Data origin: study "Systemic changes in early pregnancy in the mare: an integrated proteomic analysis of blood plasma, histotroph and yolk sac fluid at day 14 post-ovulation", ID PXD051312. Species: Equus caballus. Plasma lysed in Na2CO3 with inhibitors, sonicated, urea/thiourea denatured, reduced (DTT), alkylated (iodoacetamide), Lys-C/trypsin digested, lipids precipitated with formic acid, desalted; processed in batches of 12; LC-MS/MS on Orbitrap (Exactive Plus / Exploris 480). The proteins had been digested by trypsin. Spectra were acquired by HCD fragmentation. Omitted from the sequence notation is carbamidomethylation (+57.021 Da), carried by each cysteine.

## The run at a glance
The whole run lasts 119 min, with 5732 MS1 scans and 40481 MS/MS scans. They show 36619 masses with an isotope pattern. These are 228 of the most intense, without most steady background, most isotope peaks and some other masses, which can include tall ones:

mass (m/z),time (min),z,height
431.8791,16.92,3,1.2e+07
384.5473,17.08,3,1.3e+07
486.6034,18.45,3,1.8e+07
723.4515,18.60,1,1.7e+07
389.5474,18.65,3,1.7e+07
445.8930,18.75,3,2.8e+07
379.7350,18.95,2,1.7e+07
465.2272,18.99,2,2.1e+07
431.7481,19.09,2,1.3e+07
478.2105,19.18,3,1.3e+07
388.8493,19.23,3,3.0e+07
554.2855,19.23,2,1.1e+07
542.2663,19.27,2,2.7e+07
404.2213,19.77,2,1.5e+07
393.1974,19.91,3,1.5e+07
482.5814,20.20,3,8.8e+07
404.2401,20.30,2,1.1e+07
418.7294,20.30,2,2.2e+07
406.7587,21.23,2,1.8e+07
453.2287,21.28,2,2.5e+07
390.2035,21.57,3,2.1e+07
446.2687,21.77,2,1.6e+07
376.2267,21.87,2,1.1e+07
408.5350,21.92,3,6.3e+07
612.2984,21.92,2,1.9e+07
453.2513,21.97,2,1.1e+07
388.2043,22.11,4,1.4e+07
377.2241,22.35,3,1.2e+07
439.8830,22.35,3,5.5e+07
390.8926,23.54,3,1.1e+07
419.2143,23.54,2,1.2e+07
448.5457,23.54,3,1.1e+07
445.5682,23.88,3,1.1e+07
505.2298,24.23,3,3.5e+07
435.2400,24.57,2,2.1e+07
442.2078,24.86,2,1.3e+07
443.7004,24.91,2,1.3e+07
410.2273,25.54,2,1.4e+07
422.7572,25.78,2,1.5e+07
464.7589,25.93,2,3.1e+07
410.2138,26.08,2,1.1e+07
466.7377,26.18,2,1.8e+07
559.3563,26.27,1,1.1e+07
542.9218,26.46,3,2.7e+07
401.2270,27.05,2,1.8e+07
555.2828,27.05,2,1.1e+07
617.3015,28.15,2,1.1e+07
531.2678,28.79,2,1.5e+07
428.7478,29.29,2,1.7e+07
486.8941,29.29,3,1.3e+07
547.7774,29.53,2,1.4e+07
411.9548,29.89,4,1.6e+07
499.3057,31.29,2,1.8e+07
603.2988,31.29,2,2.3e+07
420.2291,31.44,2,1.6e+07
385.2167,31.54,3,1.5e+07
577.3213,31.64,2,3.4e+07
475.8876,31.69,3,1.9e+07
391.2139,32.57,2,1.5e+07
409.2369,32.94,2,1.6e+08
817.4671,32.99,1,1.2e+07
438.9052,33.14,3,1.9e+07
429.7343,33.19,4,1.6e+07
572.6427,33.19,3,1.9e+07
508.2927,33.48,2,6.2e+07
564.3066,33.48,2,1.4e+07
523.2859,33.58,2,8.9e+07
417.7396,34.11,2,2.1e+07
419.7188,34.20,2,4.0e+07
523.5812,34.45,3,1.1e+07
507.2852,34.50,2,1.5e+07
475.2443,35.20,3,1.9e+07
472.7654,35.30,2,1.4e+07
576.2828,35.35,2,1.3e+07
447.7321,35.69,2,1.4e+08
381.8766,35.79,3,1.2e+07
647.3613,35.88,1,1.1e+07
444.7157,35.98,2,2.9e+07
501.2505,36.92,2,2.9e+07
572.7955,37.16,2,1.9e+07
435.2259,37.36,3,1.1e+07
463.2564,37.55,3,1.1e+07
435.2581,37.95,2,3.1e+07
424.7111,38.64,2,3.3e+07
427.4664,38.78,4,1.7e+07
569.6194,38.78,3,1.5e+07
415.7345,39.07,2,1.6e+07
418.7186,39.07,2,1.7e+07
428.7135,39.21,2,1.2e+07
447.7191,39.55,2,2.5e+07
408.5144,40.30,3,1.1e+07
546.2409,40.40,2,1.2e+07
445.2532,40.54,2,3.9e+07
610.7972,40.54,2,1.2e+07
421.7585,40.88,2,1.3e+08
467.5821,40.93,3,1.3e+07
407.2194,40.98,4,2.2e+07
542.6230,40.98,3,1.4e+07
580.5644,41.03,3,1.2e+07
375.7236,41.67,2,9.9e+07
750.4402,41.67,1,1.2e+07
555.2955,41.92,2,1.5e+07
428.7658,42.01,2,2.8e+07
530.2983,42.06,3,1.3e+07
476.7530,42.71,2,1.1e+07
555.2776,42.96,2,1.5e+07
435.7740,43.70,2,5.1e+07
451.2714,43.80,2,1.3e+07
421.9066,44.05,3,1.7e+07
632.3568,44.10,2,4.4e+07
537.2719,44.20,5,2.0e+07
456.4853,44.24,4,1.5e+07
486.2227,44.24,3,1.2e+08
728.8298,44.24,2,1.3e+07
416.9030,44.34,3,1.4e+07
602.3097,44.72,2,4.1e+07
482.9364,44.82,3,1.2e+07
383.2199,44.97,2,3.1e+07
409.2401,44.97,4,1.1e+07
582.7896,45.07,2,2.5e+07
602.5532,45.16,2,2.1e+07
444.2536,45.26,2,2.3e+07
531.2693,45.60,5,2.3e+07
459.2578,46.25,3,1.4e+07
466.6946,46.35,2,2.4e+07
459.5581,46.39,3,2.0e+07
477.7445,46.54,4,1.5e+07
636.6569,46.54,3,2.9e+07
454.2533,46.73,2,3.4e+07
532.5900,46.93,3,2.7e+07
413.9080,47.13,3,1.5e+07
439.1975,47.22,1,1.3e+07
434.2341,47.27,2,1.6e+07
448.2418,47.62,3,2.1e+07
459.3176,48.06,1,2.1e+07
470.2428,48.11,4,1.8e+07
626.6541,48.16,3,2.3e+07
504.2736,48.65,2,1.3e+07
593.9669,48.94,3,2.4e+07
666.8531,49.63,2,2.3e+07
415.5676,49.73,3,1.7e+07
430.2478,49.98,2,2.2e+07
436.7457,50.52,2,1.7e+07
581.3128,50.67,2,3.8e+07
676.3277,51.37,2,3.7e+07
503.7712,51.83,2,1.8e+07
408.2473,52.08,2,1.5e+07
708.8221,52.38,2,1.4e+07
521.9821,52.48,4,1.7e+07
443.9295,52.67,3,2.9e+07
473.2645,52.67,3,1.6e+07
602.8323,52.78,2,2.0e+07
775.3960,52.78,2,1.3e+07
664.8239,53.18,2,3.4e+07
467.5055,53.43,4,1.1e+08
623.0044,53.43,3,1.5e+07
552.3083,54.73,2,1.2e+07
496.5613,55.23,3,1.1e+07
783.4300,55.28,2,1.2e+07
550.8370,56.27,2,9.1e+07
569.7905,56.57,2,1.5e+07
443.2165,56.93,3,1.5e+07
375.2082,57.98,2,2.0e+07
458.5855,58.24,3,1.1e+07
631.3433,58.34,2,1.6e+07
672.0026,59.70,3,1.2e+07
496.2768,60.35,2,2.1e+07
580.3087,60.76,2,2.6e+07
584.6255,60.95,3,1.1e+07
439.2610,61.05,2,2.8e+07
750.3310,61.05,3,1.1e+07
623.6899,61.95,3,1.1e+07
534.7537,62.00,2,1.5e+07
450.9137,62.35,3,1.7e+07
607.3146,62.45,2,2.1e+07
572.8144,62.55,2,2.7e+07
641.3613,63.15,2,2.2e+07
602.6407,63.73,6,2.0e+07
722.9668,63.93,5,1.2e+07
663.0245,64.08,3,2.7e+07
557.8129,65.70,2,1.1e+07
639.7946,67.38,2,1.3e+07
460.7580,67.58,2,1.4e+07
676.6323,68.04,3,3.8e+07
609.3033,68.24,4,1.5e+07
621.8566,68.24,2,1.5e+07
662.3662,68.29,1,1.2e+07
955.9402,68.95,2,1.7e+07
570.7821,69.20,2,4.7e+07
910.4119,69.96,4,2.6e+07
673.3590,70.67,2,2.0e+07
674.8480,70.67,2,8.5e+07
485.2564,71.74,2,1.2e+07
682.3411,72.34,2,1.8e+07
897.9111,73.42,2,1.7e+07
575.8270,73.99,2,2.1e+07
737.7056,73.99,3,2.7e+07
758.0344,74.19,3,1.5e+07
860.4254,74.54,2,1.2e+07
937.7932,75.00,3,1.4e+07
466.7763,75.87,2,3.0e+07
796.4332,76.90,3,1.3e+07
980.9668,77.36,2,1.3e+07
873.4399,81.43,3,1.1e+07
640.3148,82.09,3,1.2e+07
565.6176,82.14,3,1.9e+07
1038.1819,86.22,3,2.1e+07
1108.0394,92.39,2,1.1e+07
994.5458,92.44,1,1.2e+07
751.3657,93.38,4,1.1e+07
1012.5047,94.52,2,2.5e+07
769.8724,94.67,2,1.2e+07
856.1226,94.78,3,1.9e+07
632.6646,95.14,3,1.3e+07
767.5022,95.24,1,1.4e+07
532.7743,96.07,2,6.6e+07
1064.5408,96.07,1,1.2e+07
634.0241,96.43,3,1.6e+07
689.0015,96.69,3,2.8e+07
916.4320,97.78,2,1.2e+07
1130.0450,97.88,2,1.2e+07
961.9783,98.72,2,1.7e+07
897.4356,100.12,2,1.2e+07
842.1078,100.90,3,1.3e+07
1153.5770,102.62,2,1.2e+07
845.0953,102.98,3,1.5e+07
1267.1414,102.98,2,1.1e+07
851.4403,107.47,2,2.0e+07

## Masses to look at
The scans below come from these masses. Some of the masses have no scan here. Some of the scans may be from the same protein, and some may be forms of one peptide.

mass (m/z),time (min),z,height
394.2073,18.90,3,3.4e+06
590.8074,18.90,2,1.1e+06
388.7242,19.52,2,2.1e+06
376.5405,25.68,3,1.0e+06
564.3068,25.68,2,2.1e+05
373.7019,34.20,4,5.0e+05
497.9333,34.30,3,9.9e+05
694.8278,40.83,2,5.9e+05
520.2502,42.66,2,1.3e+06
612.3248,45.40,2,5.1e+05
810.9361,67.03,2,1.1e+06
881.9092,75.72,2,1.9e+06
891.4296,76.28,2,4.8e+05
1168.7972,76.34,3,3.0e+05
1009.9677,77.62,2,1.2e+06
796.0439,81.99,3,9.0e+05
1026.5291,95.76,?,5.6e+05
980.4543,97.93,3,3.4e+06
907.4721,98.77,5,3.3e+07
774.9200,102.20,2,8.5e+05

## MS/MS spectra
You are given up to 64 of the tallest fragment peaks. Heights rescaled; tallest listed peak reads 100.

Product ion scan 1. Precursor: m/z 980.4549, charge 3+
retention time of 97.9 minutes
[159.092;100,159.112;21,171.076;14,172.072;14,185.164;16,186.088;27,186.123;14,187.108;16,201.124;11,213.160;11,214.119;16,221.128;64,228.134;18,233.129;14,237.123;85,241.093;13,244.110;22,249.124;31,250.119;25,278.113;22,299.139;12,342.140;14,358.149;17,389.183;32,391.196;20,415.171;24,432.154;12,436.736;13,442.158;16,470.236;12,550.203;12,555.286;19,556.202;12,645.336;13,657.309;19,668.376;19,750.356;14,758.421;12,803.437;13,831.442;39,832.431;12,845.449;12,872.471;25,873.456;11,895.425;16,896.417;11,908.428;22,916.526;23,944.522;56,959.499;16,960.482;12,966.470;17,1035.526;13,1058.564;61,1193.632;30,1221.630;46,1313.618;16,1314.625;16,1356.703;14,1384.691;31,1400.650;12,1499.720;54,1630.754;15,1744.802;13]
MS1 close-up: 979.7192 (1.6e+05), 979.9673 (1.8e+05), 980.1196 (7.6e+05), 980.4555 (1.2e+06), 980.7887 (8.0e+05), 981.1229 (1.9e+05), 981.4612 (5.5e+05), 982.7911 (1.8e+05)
Annotation:
m/z 159.092: immonium W
m/z 159.112: a2
m/z 172.072: int(NG)
m/z 186.088: int(NA)
m/z 186.123: int(NV-CO)
m/z 187.108: b2
m/z 214.119: int(NV)
m/z 221.128: int(TF-CO)
m/z 228.134: int(IN)
m/z 237.123: y2
m/z 244.110: int(GW)
m/z 249.124: int(TF)
m/z 250.119: int(NY-CO)
m/z 278.113: int(NY)
m/z 358.149: int(GWN)
m/z 391.196: int(YIN)
m/z 415.171: int(GWNG)
m/z 432.154: int(DMNA)
m/z 442.158: int(YYD)
m/z 555.286: b5
m/z 556.202: int(NYYD)
m/z 645.336: int(PDRIY)
m/z 668.376: b6
m/z 750.356: b12^2
m/z 758.421: int(PDRIYI)
m/z 803.437: a7
m/z 831.442: b7
m/z 908.428: b15^2
m/z 916.526: a8
m/z 944.522: b8
m/z 1058.564: b9
m/z 1193.632: a10
m/z 1221.630: b10
m/z 1356.703: a11
m/z 1384.691: b11
m/z 1499.720: b12
m/z 1630.754: b13
m/z 1744.802: b14
Top candidate: VSPDRIYINYYDMNAANVGWNGSTFA as its M+1 isotope (fairly confident)

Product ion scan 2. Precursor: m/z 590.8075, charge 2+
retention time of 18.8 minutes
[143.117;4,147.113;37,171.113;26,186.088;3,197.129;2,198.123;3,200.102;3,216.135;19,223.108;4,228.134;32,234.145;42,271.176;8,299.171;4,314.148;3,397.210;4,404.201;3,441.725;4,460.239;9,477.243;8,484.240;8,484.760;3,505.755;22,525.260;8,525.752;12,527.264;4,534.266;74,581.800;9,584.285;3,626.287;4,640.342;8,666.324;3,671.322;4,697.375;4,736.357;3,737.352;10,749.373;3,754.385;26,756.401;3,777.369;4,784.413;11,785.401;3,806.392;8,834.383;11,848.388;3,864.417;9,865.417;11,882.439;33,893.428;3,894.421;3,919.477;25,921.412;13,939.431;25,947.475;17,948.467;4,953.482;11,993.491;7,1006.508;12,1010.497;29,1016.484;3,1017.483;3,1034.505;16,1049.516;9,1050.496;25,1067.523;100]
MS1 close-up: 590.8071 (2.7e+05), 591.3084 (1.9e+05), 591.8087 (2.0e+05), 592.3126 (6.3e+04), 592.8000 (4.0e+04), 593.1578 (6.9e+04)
Annotation:
m/z 143.117: a2
m/z 147.113: y1
m/z 171.113: b2
m/z 186.088: int(GGA)
m/z 200.102: int(AQ)
m/z 216.135: y2-H2O
m/z 228.134: b3
m/z 234.145: y2
m/z 271.176: a4
m/z 299.171: b4
m/z 314.148: int(AQN)
m/z 397.210: y3
m/z 441.725: y7^2
m/z 477.243: y8^2
m/z 484.240: y4
m/z 505.755: y9^2
m/z 525.260: y10-H2O^2
m/z 525.752: y10-NH3^2
m/z 534.266: y10^2
m/z 581.800: precursor-H2O^2
m/z 640.342: y5
m/z 697.375: b7
m/z 737.352: y6-NH3
m/z 754.385: y6
m/z 784.413: b8
m/z 865.417: y7-NH3
m/z 882.439: y7
m/z 919.477: a9
m/z 947.475: b9
m/z 953.482: y8
m/z 1006.508: a10
m/z 1010.497: y9
m/z 1016.484: b10-H2O
m/z 1017.483: b10-NH3
m/z 1034.505: b10
m/z 1049.516: y10-H2O
m/z 1050.496: y10-NH3
m/z 1067.523: y10
Top candidate: IGGAQNRSYSK (confident)

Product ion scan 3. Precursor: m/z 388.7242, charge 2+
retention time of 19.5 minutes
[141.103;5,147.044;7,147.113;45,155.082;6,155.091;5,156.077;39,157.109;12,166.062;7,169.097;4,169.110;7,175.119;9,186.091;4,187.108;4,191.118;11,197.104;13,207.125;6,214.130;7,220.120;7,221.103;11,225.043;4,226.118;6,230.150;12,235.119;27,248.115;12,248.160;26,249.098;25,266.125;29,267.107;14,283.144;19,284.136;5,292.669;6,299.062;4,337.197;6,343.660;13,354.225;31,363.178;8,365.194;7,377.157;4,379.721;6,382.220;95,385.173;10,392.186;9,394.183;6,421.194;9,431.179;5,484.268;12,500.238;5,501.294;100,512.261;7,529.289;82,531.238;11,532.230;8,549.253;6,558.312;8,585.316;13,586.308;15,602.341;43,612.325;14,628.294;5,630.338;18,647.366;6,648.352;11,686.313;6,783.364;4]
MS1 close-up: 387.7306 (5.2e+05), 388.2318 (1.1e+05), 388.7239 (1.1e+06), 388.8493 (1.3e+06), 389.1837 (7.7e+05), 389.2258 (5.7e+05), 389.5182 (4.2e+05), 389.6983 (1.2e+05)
Annotation:
m/z 147.113: y1
m/z 197.104: b2-NH3
m/z 214.130: b2
m/z 226.118: int(GPA)
m/z 230.150: y2-H2O
m/z 248.160: y2
m/z 354.225: a4
m/z 365.194: b4-NH3
m/z 379.721: precursor-H2O^2
m/z 382.220: b4
m/z 501.294: a5
m/z 512.261: b5-NH3
m/z 529.289: b5
m/z 602.341: a6
m/z 612.325: b6-H2O
m/z 630.338: b6
Top candidate: RGPAFTK (fairly confident)

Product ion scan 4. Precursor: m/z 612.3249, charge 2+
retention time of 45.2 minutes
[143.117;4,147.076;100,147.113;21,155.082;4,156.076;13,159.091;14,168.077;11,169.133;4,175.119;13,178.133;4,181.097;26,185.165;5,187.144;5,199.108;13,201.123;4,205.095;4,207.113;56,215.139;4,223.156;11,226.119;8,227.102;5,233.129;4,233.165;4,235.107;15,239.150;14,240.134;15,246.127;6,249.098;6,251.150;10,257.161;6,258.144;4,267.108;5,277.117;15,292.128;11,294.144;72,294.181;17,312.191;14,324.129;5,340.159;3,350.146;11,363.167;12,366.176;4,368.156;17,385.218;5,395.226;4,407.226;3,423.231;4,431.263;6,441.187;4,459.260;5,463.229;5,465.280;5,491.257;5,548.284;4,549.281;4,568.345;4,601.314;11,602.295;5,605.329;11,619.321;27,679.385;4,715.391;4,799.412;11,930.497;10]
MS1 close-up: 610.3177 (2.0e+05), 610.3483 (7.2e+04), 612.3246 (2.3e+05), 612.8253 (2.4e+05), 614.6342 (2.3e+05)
Annotation:
m/z 147.076: y1
m/z 181.097: int(PT-H2O)
m/z 187.144: int(TI-CO)
m/z 199.108: int(PT)
m/z 207.113: a2
m/z 215.139: int(TI)
m/z 226.119: int(QP)
m/z 235.107: b2
m/z 257.161: int(QK)
m/z 277.117: y2-NH3
m/z 292.128: int(YQ)
m/z 294.144: y2
m/z 294.181: int(PTI-H2O)
m/z 312.191: int(PTI)
m/z 363.167: b3
m/z 385.218: int(QKQ)
m/z 407.226: y3
m/z 459.260: int(PTIF)
m/z 491.257: b4
m/z 548.284: int(YQKQ)
m/z 601.314: b5-H2O
m/z 602.295: b5-NH3
m/z 605.329: y5
m/z 619.321: b5
m/z 799.412: b7-H2O
m/z 930.497: b8
Top candidate: AYQKQPTIFQ (confident)

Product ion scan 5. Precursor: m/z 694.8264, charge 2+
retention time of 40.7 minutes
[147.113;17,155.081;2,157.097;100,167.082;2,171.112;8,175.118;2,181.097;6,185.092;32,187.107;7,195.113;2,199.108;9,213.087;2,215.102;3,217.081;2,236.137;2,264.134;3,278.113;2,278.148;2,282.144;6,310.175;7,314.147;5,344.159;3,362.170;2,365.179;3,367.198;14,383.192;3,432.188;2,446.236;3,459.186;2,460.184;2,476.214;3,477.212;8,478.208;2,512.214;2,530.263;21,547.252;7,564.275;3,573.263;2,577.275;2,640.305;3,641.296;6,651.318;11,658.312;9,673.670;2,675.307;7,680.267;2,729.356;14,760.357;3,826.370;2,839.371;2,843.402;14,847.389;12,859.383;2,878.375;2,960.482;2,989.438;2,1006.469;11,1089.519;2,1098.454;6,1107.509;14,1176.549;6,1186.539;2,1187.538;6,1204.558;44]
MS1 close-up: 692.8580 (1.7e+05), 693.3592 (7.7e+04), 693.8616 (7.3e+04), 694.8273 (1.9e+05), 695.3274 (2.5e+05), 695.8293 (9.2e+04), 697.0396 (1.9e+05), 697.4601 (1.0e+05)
Annotation:
m/z 147.113: y1
m/z 157.097: a2
m/z 167.082: b2-H2O
m/z 171.112: int(PT-CO)
m/z 181.097: int(PT-H2O)
m/z 185.092: b2
m/z 195.113: int(PP)
m/z 199.108: int(PT)
m/z 264.134: b3-H2O
m/z 278.113: int(YN)
m/z 282.144: b3
m/z 310.175: y2
m/z 314.147: int(NAQ)
m/z 344.159: int(PTY-H2O)
m/z 362.170: int(PTY)
m/z 365.179: y6^2
m/z 367.198: y3
m/z 383.192: b4
m/z 476.214: int(PTYN)
m/z 477.212: int(YNAQ)
m/z 512.214: int(QYGY)
m/z 530.263: y4
m/z 547.252: int(PTYNA)
m/z 573.263: int(PPTYN)
m/z 641.296: y5-NH3
m/z 651.318: y11^2
m/z 658.312: y5
m/z 675.307: int(PTYNAQ)
m/z 729.356: y6
m/z 826.370: y7-NH3
m/z 843.402: y7
m/z 859.383: b8
m/z 989.438: y8-NH3
m/z 1006.469: y8
m/z 1107.509: y9
m/z 1186.539: y10-H2O
m/z 1187.538: y10-NH3
m/z 1204.558: y10
Top candidate: SPPTYNAQYGYK (confident)

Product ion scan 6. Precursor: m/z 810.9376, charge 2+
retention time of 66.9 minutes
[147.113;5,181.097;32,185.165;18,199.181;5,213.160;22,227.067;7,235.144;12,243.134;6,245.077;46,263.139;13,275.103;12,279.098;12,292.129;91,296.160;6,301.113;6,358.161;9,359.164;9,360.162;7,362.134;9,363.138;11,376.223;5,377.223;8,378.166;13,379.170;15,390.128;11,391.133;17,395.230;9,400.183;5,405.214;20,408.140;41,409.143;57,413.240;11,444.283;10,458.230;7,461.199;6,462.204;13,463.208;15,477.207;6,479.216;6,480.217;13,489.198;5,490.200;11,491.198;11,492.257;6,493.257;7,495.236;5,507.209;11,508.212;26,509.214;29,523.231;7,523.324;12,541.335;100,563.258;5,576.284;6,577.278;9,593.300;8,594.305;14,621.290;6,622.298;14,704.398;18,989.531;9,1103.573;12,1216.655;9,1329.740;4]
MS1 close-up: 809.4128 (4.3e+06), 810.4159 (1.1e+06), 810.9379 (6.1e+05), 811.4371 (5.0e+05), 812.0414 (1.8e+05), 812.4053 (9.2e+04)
Annotation:
m/z 147.113: y1
m/z 275.103: b2-NH3
m/z 292.129: b2
m/z 296.160: int(PPT)
m/z 301.113: int(NGE)
m/z 377.223: a3
m/z 395.230: int(PPTV)
m/z 400.183: int(NGEV)
m/z 405.214: b3
m/z 444.283: y4
m/z 523.324: y5-H2O
m/z 541.335: y5
m/z 704.398: y6
m/z 989.531: y9
m/z 1103.573: y10
m/z 1216.655: y11
m/z 1329.740: y12
Top candidate: YQIINGEVYPPTVK (confident)

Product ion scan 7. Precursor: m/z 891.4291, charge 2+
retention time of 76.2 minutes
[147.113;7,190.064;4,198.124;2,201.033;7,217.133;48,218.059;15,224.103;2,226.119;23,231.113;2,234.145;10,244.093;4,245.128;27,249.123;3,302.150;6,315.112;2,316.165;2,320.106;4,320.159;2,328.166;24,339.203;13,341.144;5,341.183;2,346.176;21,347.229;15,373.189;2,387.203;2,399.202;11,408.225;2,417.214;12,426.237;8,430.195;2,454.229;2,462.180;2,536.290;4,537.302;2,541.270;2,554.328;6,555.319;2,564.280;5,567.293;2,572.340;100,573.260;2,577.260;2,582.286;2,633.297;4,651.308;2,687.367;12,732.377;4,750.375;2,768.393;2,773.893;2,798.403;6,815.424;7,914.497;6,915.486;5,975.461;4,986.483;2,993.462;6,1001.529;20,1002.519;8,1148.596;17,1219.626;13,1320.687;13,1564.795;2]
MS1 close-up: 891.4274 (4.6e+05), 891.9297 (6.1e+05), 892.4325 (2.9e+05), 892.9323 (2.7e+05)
Annotation:
m/z 147.113: y1
m/z 190.064: a2
m/z 198.124: int(PQ-CO)
m/z 217.133: int(PF-CO)
m/z 218.059: b2
m/z 226.119: int(PQ)
m/z 231.113: int(FT-H2O)
m/z 234.145: y2
m/z 244.093: int(QD)
m/z 245.128: int(PF)
m/z 249.123: int(FT)
m/z 302.150: int(FTA-H2O)
m/z 315.112: b3
m/z 320.159: int(FTA)
m/z 328.166: int(PFT-H2O)
m/z 339.203: int(PQL)
m/z 341.144: int(QDP)
m/z 346.176: int(PFT)
m/z 347.229: y3
m/z 417.214: int(PFTA)
m/z 426.237: int(PQLS)
m/z 430.195: int(SVQD)
m/z 454.229: int(DPQL)
m/z 462.180: b4
m/z 554.328: y5-H2O
m/z 555.319: y5-NH3
m/z 564.280: int(PFTAF)
m/z 572.340: y5
m/z 687.367: y6
m/z 773.893: y14-H2O^2
m/z 798.403: y7-NH3
m/z 815.424: y7
m/z 914.497: y8
m/z 1001.529: y9
m/z 1148.596: y10
m/z 1219.626: y11
m/z 1320.687: y12
m/z 1564.795: y14
Top candidate: GCPFTAFSVQDPQLSK (confident)

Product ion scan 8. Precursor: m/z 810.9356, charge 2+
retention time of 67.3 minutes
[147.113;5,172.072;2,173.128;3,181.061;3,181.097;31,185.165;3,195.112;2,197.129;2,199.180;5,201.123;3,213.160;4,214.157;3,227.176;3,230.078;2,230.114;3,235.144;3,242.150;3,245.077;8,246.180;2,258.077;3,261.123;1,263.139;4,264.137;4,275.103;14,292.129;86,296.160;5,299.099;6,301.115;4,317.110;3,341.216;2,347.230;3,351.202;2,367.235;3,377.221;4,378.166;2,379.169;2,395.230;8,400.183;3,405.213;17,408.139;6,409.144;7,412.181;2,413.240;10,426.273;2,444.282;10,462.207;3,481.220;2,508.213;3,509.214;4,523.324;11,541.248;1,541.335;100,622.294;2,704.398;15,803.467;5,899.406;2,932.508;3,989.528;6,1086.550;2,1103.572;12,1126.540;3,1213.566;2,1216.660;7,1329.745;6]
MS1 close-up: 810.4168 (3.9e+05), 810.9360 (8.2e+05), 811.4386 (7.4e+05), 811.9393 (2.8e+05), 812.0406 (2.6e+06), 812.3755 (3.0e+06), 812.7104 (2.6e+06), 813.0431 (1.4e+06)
The same precursor as scan 6 and at about the same time. Recurring here: that scan's y1, y4, y5, y6, y9, y10, y11 and y12.
Annotation:
m/z 147.113: y1
m/z 172.072: int(NG)
m/z 173.128: int(TV-CO)
m/z 195.112: int(PP)
m/z 199.180: int(II-CO)
m/z 201.123: int(TV)
m/z 214.157: int(QI-CO)
m/z 227.176: int(II)
m/z 235.144: int(VY-CO)
m/z 242.150: int(QI)
m/z 246.180: y2
m/z 261.123: int(YP)
m/z 263.139: int(VY)
m/z 264.137: a2
m/z 275.103: b2-NH3
m/z 292.129: b2
m/z 296.160: int(PPT)
m/z 301.115: int(NGE)
m/z 341.216: int(IIN)
m/z 347.230: y3
m/z 377.221: a3
m/z 395.230: int(PPTV)
m/z 400.183: int(NGEV)
m/z 405.213: b3
m/z 426.273: y4-H2O
m/z 444.282: y4
m/z 523.324: y5-H2O
m/z 541.335: y5
m/z 704.398: y6
m/z 803.467: y7
m/z 932.508: y8
m/z 989.528: y9
m/z 1086.550: y10-NH3
m/z 1103.572: y10
m/z 1216.660: y11
m/z 1329.745: y12
Top candidate: YQIINGEVYPPTVK (confident)

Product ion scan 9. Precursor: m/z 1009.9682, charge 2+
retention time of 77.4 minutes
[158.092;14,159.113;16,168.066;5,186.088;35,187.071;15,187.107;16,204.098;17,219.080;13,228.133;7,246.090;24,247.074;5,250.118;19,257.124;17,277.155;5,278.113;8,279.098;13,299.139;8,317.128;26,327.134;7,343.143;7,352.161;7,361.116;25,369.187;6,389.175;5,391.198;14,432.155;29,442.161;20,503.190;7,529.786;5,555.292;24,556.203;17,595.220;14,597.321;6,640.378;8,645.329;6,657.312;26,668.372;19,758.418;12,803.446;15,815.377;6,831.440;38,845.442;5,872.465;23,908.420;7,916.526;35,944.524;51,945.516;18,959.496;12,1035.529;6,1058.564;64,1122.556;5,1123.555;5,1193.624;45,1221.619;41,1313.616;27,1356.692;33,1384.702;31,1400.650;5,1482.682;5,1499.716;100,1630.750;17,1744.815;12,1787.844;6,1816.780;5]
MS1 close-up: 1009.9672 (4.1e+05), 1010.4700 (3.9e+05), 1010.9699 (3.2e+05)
Annotation:
m/z 159.113: a2
m/z 186.088: y2-H2O
m/z 187.071: y2-NH3
m/z 187.107: b2
m/z 204.098: y2
m/z 219.080: int(DM-CO)
m/z 228.133: int(IN)
m/z 246.090: int(MN)
m/z 247.074: int(DM)
m/z 250.118: int(NY-CO)
m/z 257.124: y3-H2O
m/z 277.155: int(IY)
m/z 278.113: int(NY)
m/z 279.098: int(YD)
m/z 299.139: int(YY-CO)
m/z 317.128: int(MNA)
m/z 327.134: int(YY)
m/z 361.116: int(DMN)
m/z 369.187: int(PDR)
m/z 389.175: y4
m/z 391.198: int(YIN)
m/z 432.155: int(DMNA)
m/z 442.161: int(YYD)
m/z 503.190: y5-NH3
m/z 529.786: b9^2
m/z 555.292: b5
m/z 556.203: int(NYYD)
m/z 640.378: a6
m/z 668.372: b6
m/z 758.418: int(PDRIYI)
m/z 803.446: a7
m/z 831.440: b7
m/z 908.420: b15^2
m/z 916.526: a8
m/z 944.524: b8
m/z 1058.564: b9
m/z 1193.624: a10
m/z 1221.619: b10
m/z 1356.692: a11
m/z 1384.702: b11
m/z 1482.682: b12-NH3
m/z 1499.716: b12
m/z 1630.750: b13
m/z 1744.815: b14
Top candidate: VSPDRIYINYYDMNAAN (confident)

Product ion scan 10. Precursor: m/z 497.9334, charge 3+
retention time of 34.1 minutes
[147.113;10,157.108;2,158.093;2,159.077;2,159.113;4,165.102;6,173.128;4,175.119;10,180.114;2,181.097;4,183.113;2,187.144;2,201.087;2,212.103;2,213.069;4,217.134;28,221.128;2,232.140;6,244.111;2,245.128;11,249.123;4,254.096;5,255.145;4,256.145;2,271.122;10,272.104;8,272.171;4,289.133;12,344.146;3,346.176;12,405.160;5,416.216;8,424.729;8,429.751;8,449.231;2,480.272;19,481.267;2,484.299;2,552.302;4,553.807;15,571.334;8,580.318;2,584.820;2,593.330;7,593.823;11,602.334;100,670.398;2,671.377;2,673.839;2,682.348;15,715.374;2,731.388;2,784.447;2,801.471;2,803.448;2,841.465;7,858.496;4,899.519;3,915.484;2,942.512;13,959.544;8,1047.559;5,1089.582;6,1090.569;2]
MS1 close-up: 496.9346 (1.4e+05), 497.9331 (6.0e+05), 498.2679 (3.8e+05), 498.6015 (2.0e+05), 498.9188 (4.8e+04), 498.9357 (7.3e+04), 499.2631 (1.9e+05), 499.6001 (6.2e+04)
Annotation:
m/z 157.108: y1-H2O
m/z 158.093: y1-NH3
m/z 159.077: int(TG)
m/z 175.119: y1
m/z 217.134: int(PF-CO)
m/z 221.128: int(FT-CO)
m/z 232.140: y2
m/z 245.128: int(PF)
m/z 249.123: int(FT)
m/z 271.122: b2-H2O
m/z 272.104: b2-NH3
m/z 289.133: b2
m/z 346.176: int(PFT)
m/z 405.160: int(CPF)
m/z 429.751: y8^2
m/z 480.272: y9^2
m/z 484.299: y4-NH3
m/z 553.807: y10^2
m/z 571.334: y5-NH3
m/z 593.330: y11-H2O^2
m/z 593.823: y11-NH3^2
m/z 602.334: y11^2
m/z 670.398: y6-NH3
m/z 673.839: y12-NH3^2
m/z 682.348: y12^2
m/z 784.447: y7-NH3
m/z 801.471: y7
m/z 841.465: y8-NH3
m/z 858.496: y8
m/z 942.512: y9-NH3
m/z 959.544: y9
m/z 1089.582: y10-NH3
Top candidate: KCPFTGNVSIRGR (confident)

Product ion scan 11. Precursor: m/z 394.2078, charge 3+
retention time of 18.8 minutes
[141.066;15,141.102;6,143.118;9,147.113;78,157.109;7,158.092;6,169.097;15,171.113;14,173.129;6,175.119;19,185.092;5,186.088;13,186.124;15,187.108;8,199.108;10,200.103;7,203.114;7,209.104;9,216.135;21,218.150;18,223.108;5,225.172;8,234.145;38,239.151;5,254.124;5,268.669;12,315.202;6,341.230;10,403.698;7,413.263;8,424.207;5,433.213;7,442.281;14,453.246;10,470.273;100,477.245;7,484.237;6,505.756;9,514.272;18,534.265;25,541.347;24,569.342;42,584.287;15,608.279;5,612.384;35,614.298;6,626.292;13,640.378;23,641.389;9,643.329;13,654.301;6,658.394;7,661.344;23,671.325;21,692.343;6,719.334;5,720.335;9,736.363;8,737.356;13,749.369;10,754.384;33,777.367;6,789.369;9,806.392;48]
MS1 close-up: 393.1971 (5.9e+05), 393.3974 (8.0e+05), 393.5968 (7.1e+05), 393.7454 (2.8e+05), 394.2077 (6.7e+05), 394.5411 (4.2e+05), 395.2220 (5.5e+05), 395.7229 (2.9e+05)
Same neutral mass as scan 2, in a different charge state and at about the same time. Shared peaks include that scan's b2, y1, y2, y4, y6, y8^2, y9^2 and y10^2.
Annotation:
m/z 143.118: a2
m/z 147.113: y1
m/z 171.113: b2
m/z 186.088: int(GGA)
m/z 199.108: y3^2
m/z 216.135: y2-H2O
m/z 234.145: y2
m/z 433.213: y7-NH3^2
m/z 477.245: y8^2
m/z 484.237: y4
m/z 505.756: y9^2
m/z 534.265: y10^2
m/z 737.356: y6-NH3
m/z 754.384: y6
Top candidate: IGGAQNRSYSK (confident)
Likely interfering peptide: RIAEVAK, charge 2, m/z 393.75; its peaks: y2 218.150, b3 341.230, b4 470.273, b5 569.342, b6 640.378

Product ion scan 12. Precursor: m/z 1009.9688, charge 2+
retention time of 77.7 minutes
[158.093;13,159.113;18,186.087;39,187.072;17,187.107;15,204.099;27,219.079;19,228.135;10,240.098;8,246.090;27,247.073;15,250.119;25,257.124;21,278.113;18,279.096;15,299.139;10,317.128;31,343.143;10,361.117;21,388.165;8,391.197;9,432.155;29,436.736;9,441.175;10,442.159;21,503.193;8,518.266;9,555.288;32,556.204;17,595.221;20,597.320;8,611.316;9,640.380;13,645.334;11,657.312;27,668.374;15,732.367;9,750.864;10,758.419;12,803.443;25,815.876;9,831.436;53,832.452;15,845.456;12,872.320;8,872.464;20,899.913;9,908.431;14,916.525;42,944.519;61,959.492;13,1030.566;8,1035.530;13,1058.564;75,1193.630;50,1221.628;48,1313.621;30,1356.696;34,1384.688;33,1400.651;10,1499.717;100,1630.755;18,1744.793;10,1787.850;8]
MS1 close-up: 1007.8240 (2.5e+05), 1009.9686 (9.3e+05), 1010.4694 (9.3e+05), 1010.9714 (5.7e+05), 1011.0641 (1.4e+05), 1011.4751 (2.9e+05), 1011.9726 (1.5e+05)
The same precursor as scan 9 and at about the same time. Recurring here: that scan's b8, b9, b10, b11, b12, b13, b14 and y2.
Annotation:
m/z 159.113: a2
m/z 186.087: y2-H2O
m/z 187.072: y2-NH3
m/z 187.107: b2
m/z 204.099: y2
m/z 219.079: int(DM-CO)
m/z 228.135: int(IN)
m/z 246.090: int(MN)
m/z 247.073: int(DM)
m/z 250.119: int(NY-CO)
m/z 257.124: y3-H2O
m/z 278.113: int(NY)
m/z 279.096: int(YD)
m/z 317.128: int(MNA)
m/z 361.117: int(DMN)
m/z 388.165: int(MNAA)
m/z 391.197: int(YIN)
m/z 432.155: int(DMNA)
m/z 441.175: int(NYY)
m/z 442.159: int(YYD)
m/z 503.193: y5-NH3
m/z 555.288: b5
m/z 556.204: int(NYYD)
m/z 611.316: b10^2
m/z 640.380: a6
m/z 645.334: int(PDRIY)
m/z 668.374: b6
m/z 758.419: int(PDRIYI)
m/z 803.443: a7
m/z 815.876: b13^2
m/z 831.436: b7
m/z 899.913: b15-NH3^2
m/z 916.525: a8
m/z 944.519: b8
m/z 1030.566: a9
m/z 1058.564: b9
m/z 1193.630: a10
m/z 1221.628: b10
m/z 1356.696: a11
m/z 1384.688: b11
m/z 1499.717: b12
m/z 1630.755: b13
m/z 1744.793: b14
Top candidate: VSPDRIYINYYDMNAAN (confident)

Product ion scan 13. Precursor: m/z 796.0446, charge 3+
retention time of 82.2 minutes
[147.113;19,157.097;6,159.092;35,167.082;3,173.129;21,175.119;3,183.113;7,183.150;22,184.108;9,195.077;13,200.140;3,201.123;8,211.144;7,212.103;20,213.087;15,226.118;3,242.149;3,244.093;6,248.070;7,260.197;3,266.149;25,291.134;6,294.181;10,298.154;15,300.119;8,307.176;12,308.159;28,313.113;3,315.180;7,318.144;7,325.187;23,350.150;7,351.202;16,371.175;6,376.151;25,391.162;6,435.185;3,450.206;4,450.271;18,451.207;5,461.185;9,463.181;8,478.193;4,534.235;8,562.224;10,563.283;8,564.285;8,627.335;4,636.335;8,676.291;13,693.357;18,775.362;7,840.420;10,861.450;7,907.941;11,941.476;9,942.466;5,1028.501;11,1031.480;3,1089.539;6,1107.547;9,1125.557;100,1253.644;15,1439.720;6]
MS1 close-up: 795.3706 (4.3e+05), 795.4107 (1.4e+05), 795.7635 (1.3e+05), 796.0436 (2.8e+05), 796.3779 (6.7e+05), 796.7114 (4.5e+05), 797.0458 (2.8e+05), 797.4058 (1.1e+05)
Annotation:
m/z 147.113: y1
m/z 157.097: int(VG)
m/z 159.092: immonium W
m/z 183.150: int(PI-CO)
m/z 184.108: a2
m/z 195.077: b2-NH3
m/z 211.144: int(PI)
m/z 212.103: b2
m/z 213.087: int(PD)
m/z 244.093: int(GGE)
m/z 248.070: int(CS)
m/z 294.181: y2
m/z 300.119: int(SPD)
m/z 307.176: b3-H2O
m/z 308.159: b3-NH3
m/z 315.180: int(WK)
m/z 325.187: b3
m/z 350.150: int(YW)
m/z 351.202: y3
m/z 371.175: int(PIC)
m/z 376.151: int(PDY)
m/z 391.162: int(FGGE)
m/z 450.271: y4
m/z 463.181: int(SPDY)
m/z 563.283: y11^2
m/z 627.335: y12^2
m/z 636.335: y6
m/z 693.357: y7
m/z 840.420: y8
m/z 907.941: y16^2
m/z 941.476: y9
m/z 1028.501: y10
m/z 1031.480: y18^2
m/z 1107.547: y11-H2O
m/z 1125.557: y11
m/z 1253.644: y12
m/z 1439.720: y13
Top candidate: NPICSPDYWKPSTFGGEVGFK (confident)

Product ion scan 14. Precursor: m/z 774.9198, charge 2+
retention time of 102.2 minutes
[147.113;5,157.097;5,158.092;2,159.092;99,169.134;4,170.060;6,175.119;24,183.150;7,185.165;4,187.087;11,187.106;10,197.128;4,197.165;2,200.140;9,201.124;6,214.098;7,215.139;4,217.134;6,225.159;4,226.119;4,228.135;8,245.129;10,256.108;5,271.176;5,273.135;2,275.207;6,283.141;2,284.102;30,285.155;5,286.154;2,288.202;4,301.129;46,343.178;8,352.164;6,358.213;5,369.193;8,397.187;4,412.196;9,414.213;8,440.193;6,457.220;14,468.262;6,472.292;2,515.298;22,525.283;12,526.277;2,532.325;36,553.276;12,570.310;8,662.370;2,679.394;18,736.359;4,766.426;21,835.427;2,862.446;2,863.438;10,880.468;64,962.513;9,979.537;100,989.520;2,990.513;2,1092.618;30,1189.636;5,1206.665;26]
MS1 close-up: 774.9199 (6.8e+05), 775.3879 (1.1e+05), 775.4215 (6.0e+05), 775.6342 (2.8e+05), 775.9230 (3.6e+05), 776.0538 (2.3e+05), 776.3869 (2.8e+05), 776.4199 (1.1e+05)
Annotation:
m/z 157.097: b2
m/z 158.092: y1-NH3
m/z 159.092: immonium W
m/z 175.119: y1
m/z 200.140: int(NI-CO)
m/z 217.134: int(FP-CO)
m/z 228.135: int(NI)
m/z 245.129: int(FP)
m/z 271.176: y2-NH3
m/z 273.135: int(WN-CO)
m/z 286.154: int(VW)
m/z 288.202: y2
m/z 301.129: int(WN)
m/z 343.178: b3
m/z 358.213: int(PFL)
m/z 414.213: int(WNI)
m/z 440.193: b4-NH3
m/z 457.220: b4
m/z 515.298: y4-NH3
m/z 532.325: y4
m/z 553.276: b5-NH3
m/z 570.310: b5
m/z 662.370: y5-NH3
m/z 679.394: y5
m/z 766.426: y6
m/z 863.438: y7-NH3
m/z 880.468: y7
m/z 962.513: y8-NH3
m/z 979.537: y8
m/z 1092.618: y9
m/z 1189.636: y10-NH3
m/z 1206.665: y10
Top candidate: GVWNIVNSFPFLR (confident)

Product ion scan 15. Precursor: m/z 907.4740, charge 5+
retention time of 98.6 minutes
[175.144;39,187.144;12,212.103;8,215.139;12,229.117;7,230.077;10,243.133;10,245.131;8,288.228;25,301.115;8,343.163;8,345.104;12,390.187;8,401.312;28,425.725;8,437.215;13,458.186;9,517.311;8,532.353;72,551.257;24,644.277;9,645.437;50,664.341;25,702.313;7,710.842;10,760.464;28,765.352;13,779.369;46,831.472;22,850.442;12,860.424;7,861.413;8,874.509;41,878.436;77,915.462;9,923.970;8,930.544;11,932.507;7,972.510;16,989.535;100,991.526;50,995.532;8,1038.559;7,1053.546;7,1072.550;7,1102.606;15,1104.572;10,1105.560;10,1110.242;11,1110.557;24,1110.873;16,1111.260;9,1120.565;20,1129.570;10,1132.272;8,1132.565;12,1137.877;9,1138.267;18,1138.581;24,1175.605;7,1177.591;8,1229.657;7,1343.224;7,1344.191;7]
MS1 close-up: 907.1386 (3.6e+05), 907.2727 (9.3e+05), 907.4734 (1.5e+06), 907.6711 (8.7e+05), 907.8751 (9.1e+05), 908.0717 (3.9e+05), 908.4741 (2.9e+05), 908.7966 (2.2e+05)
Annotation: no ion series assigned
Top candidate: unidentified

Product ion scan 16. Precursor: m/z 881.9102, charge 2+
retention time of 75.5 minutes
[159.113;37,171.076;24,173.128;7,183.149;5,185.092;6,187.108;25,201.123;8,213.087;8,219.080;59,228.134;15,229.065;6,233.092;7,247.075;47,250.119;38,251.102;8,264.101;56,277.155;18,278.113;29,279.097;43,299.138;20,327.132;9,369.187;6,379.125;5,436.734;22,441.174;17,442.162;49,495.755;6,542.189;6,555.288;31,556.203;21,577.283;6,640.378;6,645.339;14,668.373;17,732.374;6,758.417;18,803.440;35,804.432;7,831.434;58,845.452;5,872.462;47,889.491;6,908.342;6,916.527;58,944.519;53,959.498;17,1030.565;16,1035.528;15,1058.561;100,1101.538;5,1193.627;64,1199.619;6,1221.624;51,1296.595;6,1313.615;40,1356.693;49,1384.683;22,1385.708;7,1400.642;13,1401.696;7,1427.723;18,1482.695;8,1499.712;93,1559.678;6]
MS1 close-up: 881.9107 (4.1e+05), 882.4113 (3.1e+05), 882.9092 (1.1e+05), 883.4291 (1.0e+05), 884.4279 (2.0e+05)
Relative to scan 9, this peptide measures about 256.12 Da lighter. The peaks in common include that scan's b5, b6, b7, b8, b9, b10, b11 and b12.
Annotation:
m/z 159.113: a2
m/z 185.092: int(SP)
m/z 187.108: b2
m/z 213.087: int(PD)
m/z 228.134: int(IN)
m/z 247.075: y2-NH3
m/z 250.119: int(NY-CO)
m/z 251.102: int(YD-CO)
m/z 264.101: y2
m/z 277.155: int(IY)
m/z 278.113: int(NY)
m/z 279.097: int(YD)
m/z 299.138: int(YY-CO)
m/z 327.132: int(YY)
m/z 369.187: int(PDR)
m/z 379.125: y3
m/z 441.174: int(NYY)
m/z 442.162: int(YYD)
m/z 542.189: y4
m/z 555.288: b5
m/z 556.203: int(NYYD)
m/z 640.378: a6
m/z 645.339: int(PDRIY)
m/z 668.373: b6
m/z 758.417: int(PDRIYI)
m/z 803.440: a7
m/z 831.434: b7
m/z 916.527: a8
m/z 944.519: b8
m/z 1030.565: a9
m/z 1058.561: b9
m/z 1193.627: a10
m/z 1221.624: b10
m/z 1356.693: a11
m/z 1384.683: b11
m/z 1482.695: b12-NH3
m/z 1499.712: b12
m/z 1559.678: y12-NH3
Top candidate: VSPDRIYINYYDMN (confident)

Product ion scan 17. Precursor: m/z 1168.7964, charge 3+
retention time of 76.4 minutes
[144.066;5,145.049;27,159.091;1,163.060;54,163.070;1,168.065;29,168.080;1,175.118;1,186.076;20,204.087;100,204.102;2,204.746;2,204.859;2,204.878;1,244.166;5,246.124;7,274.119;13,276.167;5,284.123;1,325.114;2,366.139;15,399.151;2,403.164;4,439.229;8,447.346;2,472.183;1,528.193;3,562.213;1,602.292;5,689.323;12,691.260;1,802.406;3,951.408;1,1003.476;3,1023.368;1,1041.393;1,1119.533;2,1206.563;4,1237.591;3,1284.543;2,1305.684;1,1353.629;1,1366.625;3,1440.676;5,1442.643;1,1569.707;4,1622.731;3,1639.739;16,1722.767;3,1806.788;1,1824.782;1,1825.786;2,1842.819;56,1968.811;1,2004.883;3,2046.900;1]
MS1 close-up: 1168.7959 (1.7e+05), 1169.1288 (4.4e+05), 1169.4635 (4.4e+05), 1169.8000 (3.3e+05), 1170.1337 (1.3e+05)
Annotation:
m/z 144.066: HexNAc fragment oxonium
m/z 159.091: immonium W
m/z 168.065: HexNAc-2H2O oxonium
m/z 175.118: y1
m/z 186.076: HexNAc-H2O oxonium
m/z 204.087: HexNAc oxonium
m/z 246.124: a2
m/z 274.119: b2
m/z 276.167: y2
m/z 366.139: HexHexNAc oxonium
m/z 403.164: b3
m/z 439.229: y3
m/z 472.183: b4-H2O
m/z 528.193: Hex2HexNAc oxonium
m/z 602.292: y4
m/z 689.323: y5
m/z 802.406: y6
m/z 951.408: b8
m/z 1003.476: y8
m/z 1237.591: y10
m/z 1366.625: y11
m/z 1639.739: Y0
m/z 1842.819: Y1
Top candidate: SWESFSN[+1864.6342]LSYYTR (fairly confident)

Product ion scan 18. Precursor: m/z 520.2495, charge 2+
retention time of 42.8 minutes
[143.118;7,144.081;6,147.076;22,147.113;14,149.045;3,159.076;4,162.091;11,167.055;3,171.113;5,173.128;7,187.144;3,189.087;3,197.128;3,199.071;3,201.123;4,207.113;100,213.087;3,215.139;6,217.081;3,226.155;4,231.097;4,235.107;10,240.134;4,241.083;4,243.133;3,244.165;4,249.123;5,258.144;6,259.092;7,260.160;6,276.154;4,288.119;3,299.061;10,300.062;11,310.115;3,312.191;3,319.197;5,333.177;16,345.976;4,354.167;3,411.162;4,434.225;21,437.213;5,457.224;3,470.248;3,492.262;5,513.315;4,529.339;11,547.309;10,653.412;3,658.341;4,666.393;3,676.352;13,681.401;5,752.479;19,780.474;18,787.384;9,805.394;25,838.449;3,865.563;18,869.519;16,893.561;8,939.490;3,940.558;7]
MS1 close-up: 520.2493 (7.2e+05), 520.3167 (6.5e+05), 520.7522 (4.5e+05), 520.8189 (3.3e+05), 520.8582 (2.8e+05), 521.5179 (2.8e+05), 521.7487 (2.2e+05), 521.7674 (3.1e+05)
Annotation:
m/z 147.113: y1
m/z 159.076: int(TG)
m/z 187.144: int(LT-CO)
m/z 197.128: int(LT-H2O)
m/z 207.113: a2
m/z 215.139: int(LT)
m/z 231.097: int(EE-CO)
m/z 235.107: b2
m/z 241.083: int(EE-H2O)
m/z 243.133: int(EL)
m/z 258.144: y2-H2O
m/z 259.092: int(EE)
m/z 276.154: y2
m/z 288.119: int(TGE)
m/z 333.177: y3
m/z 434.225: y4
m/z 547.309: y5
m/z 658.341: y6-H2O
m/z 676.352: y6
m/z 787.384: y7-H2O
m/z 805.394: y7
Top candidate: SFEELTGEK (confident)

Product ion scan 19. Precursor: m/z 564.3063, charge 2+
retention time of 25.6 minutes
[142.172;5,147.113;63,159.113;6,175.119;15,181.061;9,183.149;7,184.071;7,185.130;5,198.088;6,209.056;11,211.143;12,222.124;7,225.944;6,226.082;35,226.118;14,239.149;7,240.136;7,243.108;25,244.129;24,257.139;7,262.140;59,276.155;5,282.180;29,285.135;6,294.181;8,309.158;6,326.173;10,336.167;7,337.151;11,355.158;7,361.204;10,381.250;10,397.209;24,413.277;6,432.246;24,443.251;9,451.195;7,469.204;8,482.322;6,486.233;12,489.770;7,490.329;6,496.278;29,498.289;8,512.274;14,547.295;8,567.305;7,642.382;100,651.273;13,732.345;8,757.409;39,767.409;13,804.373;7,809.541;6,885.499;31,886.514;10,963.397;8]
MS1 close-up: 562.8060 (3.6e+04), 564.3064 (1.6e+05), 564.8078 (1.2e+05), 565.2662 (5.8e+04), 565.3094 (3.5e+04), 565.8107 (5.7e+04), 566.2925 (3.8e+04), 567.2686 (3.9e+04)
Annotation:
m/z 147.113: y1
m/z 183.149: int(PL-CO)
m/z 185.130: int(LA)
m/z 211.143: int(PL)
m/z 226.082: b2-NH3
m/z 243.108: b2
m/z 244.129: y2-H2O
m/z 262.140: y2
m/z 282.180: int(PLA)
m/z 326.173: int(DPL)
m/z 361.204: y3
m/z 381.250: int(PLAV)
m/z 397.209: int(DPLA)
m/z 432.246: y4
m/z 443.251: y8^2
m/z 469.204: b4-NH3
m/z 486.233: b4
m/z 496.278: int(PLAVD)
m/z 642.382: y6
m/z 757.409: y7
m/z 767.409: b7
m/z 885.499: y8
Top candidate: NQKDPLAVDK (confident)

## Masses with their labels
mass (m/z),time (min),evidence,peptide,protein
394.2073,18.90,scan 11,IGGAQNRSYSK,MIF
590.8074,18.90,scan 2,IGGAQNRSYSK,MIF
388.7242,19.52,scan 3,RGPAFTK,PTGS2
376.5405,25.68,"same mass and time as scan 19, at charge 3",NQKDPLAVDK,Protein S100-A10 (A0A9L0TBL5)
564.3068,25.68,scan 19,NQKDPLAVDK,Protein S100-A10 (A0A9L0TBL5)
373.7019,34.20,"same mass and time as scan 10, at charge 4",KCPFTGNVSIRGR,RPS11
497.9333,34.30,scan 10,KCPFTGNVSIRGR,RPS11
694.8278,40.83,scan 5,SPPTYNAQYGYK,PTGS2
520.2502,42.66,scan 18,SFEELTGEK,PTGS2
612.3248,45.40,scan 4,AYQKQPTIFQ,RPS11
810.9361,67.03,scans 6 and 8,YQIINGEVYPPTVK,PTGS2
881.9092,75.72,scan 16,VSPDRIYINYYDMN,MIF
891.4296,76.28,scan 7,GCPFTAFSVQDPQLSK,PTGS2
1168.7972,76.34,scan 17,SWESFSN[+1864.6342]LSYYTR,PTGS2
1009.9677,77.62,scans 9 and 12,VSPDRIYINYYDMNAAN,MIF
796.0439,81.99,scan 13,NPICSPDYWKPSTFGGEVGFK,PTGS2
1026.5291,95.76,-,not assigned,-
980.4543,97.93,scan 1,VSPDRIYINYYDMNAANVGWNGSTFA as its M+1 isotope,MIF
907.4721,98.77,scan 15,not assigned,-
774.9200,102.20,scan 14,GVWNIVNSFPFLR,PTGS2

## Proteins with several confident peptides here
- Scans 1, 2, 9, 11, 12 and 16: 4 peptides of Macrophage migration inhibitory factor (MIF, F6S243). These scans cover residues 68-78 and 90-115 of its 115 residues.
- Scans 3, 5, 6, 7, 8, 13, 14, 17 and 18: 8 peptides of Prostaglandin G/H synthase 2 (PTGS2, O19183). These scans cover residues 83-95, 112-136, 202-208, 240-253, 463-471, 523-543 and 560-575 of its 604 residues.
- Scans 4 and 10: 2 peptides of Ribosomal protein S11 (RPS11, F7DU34). These scans cover residues 9-18 and 59-71 of its 156 residues.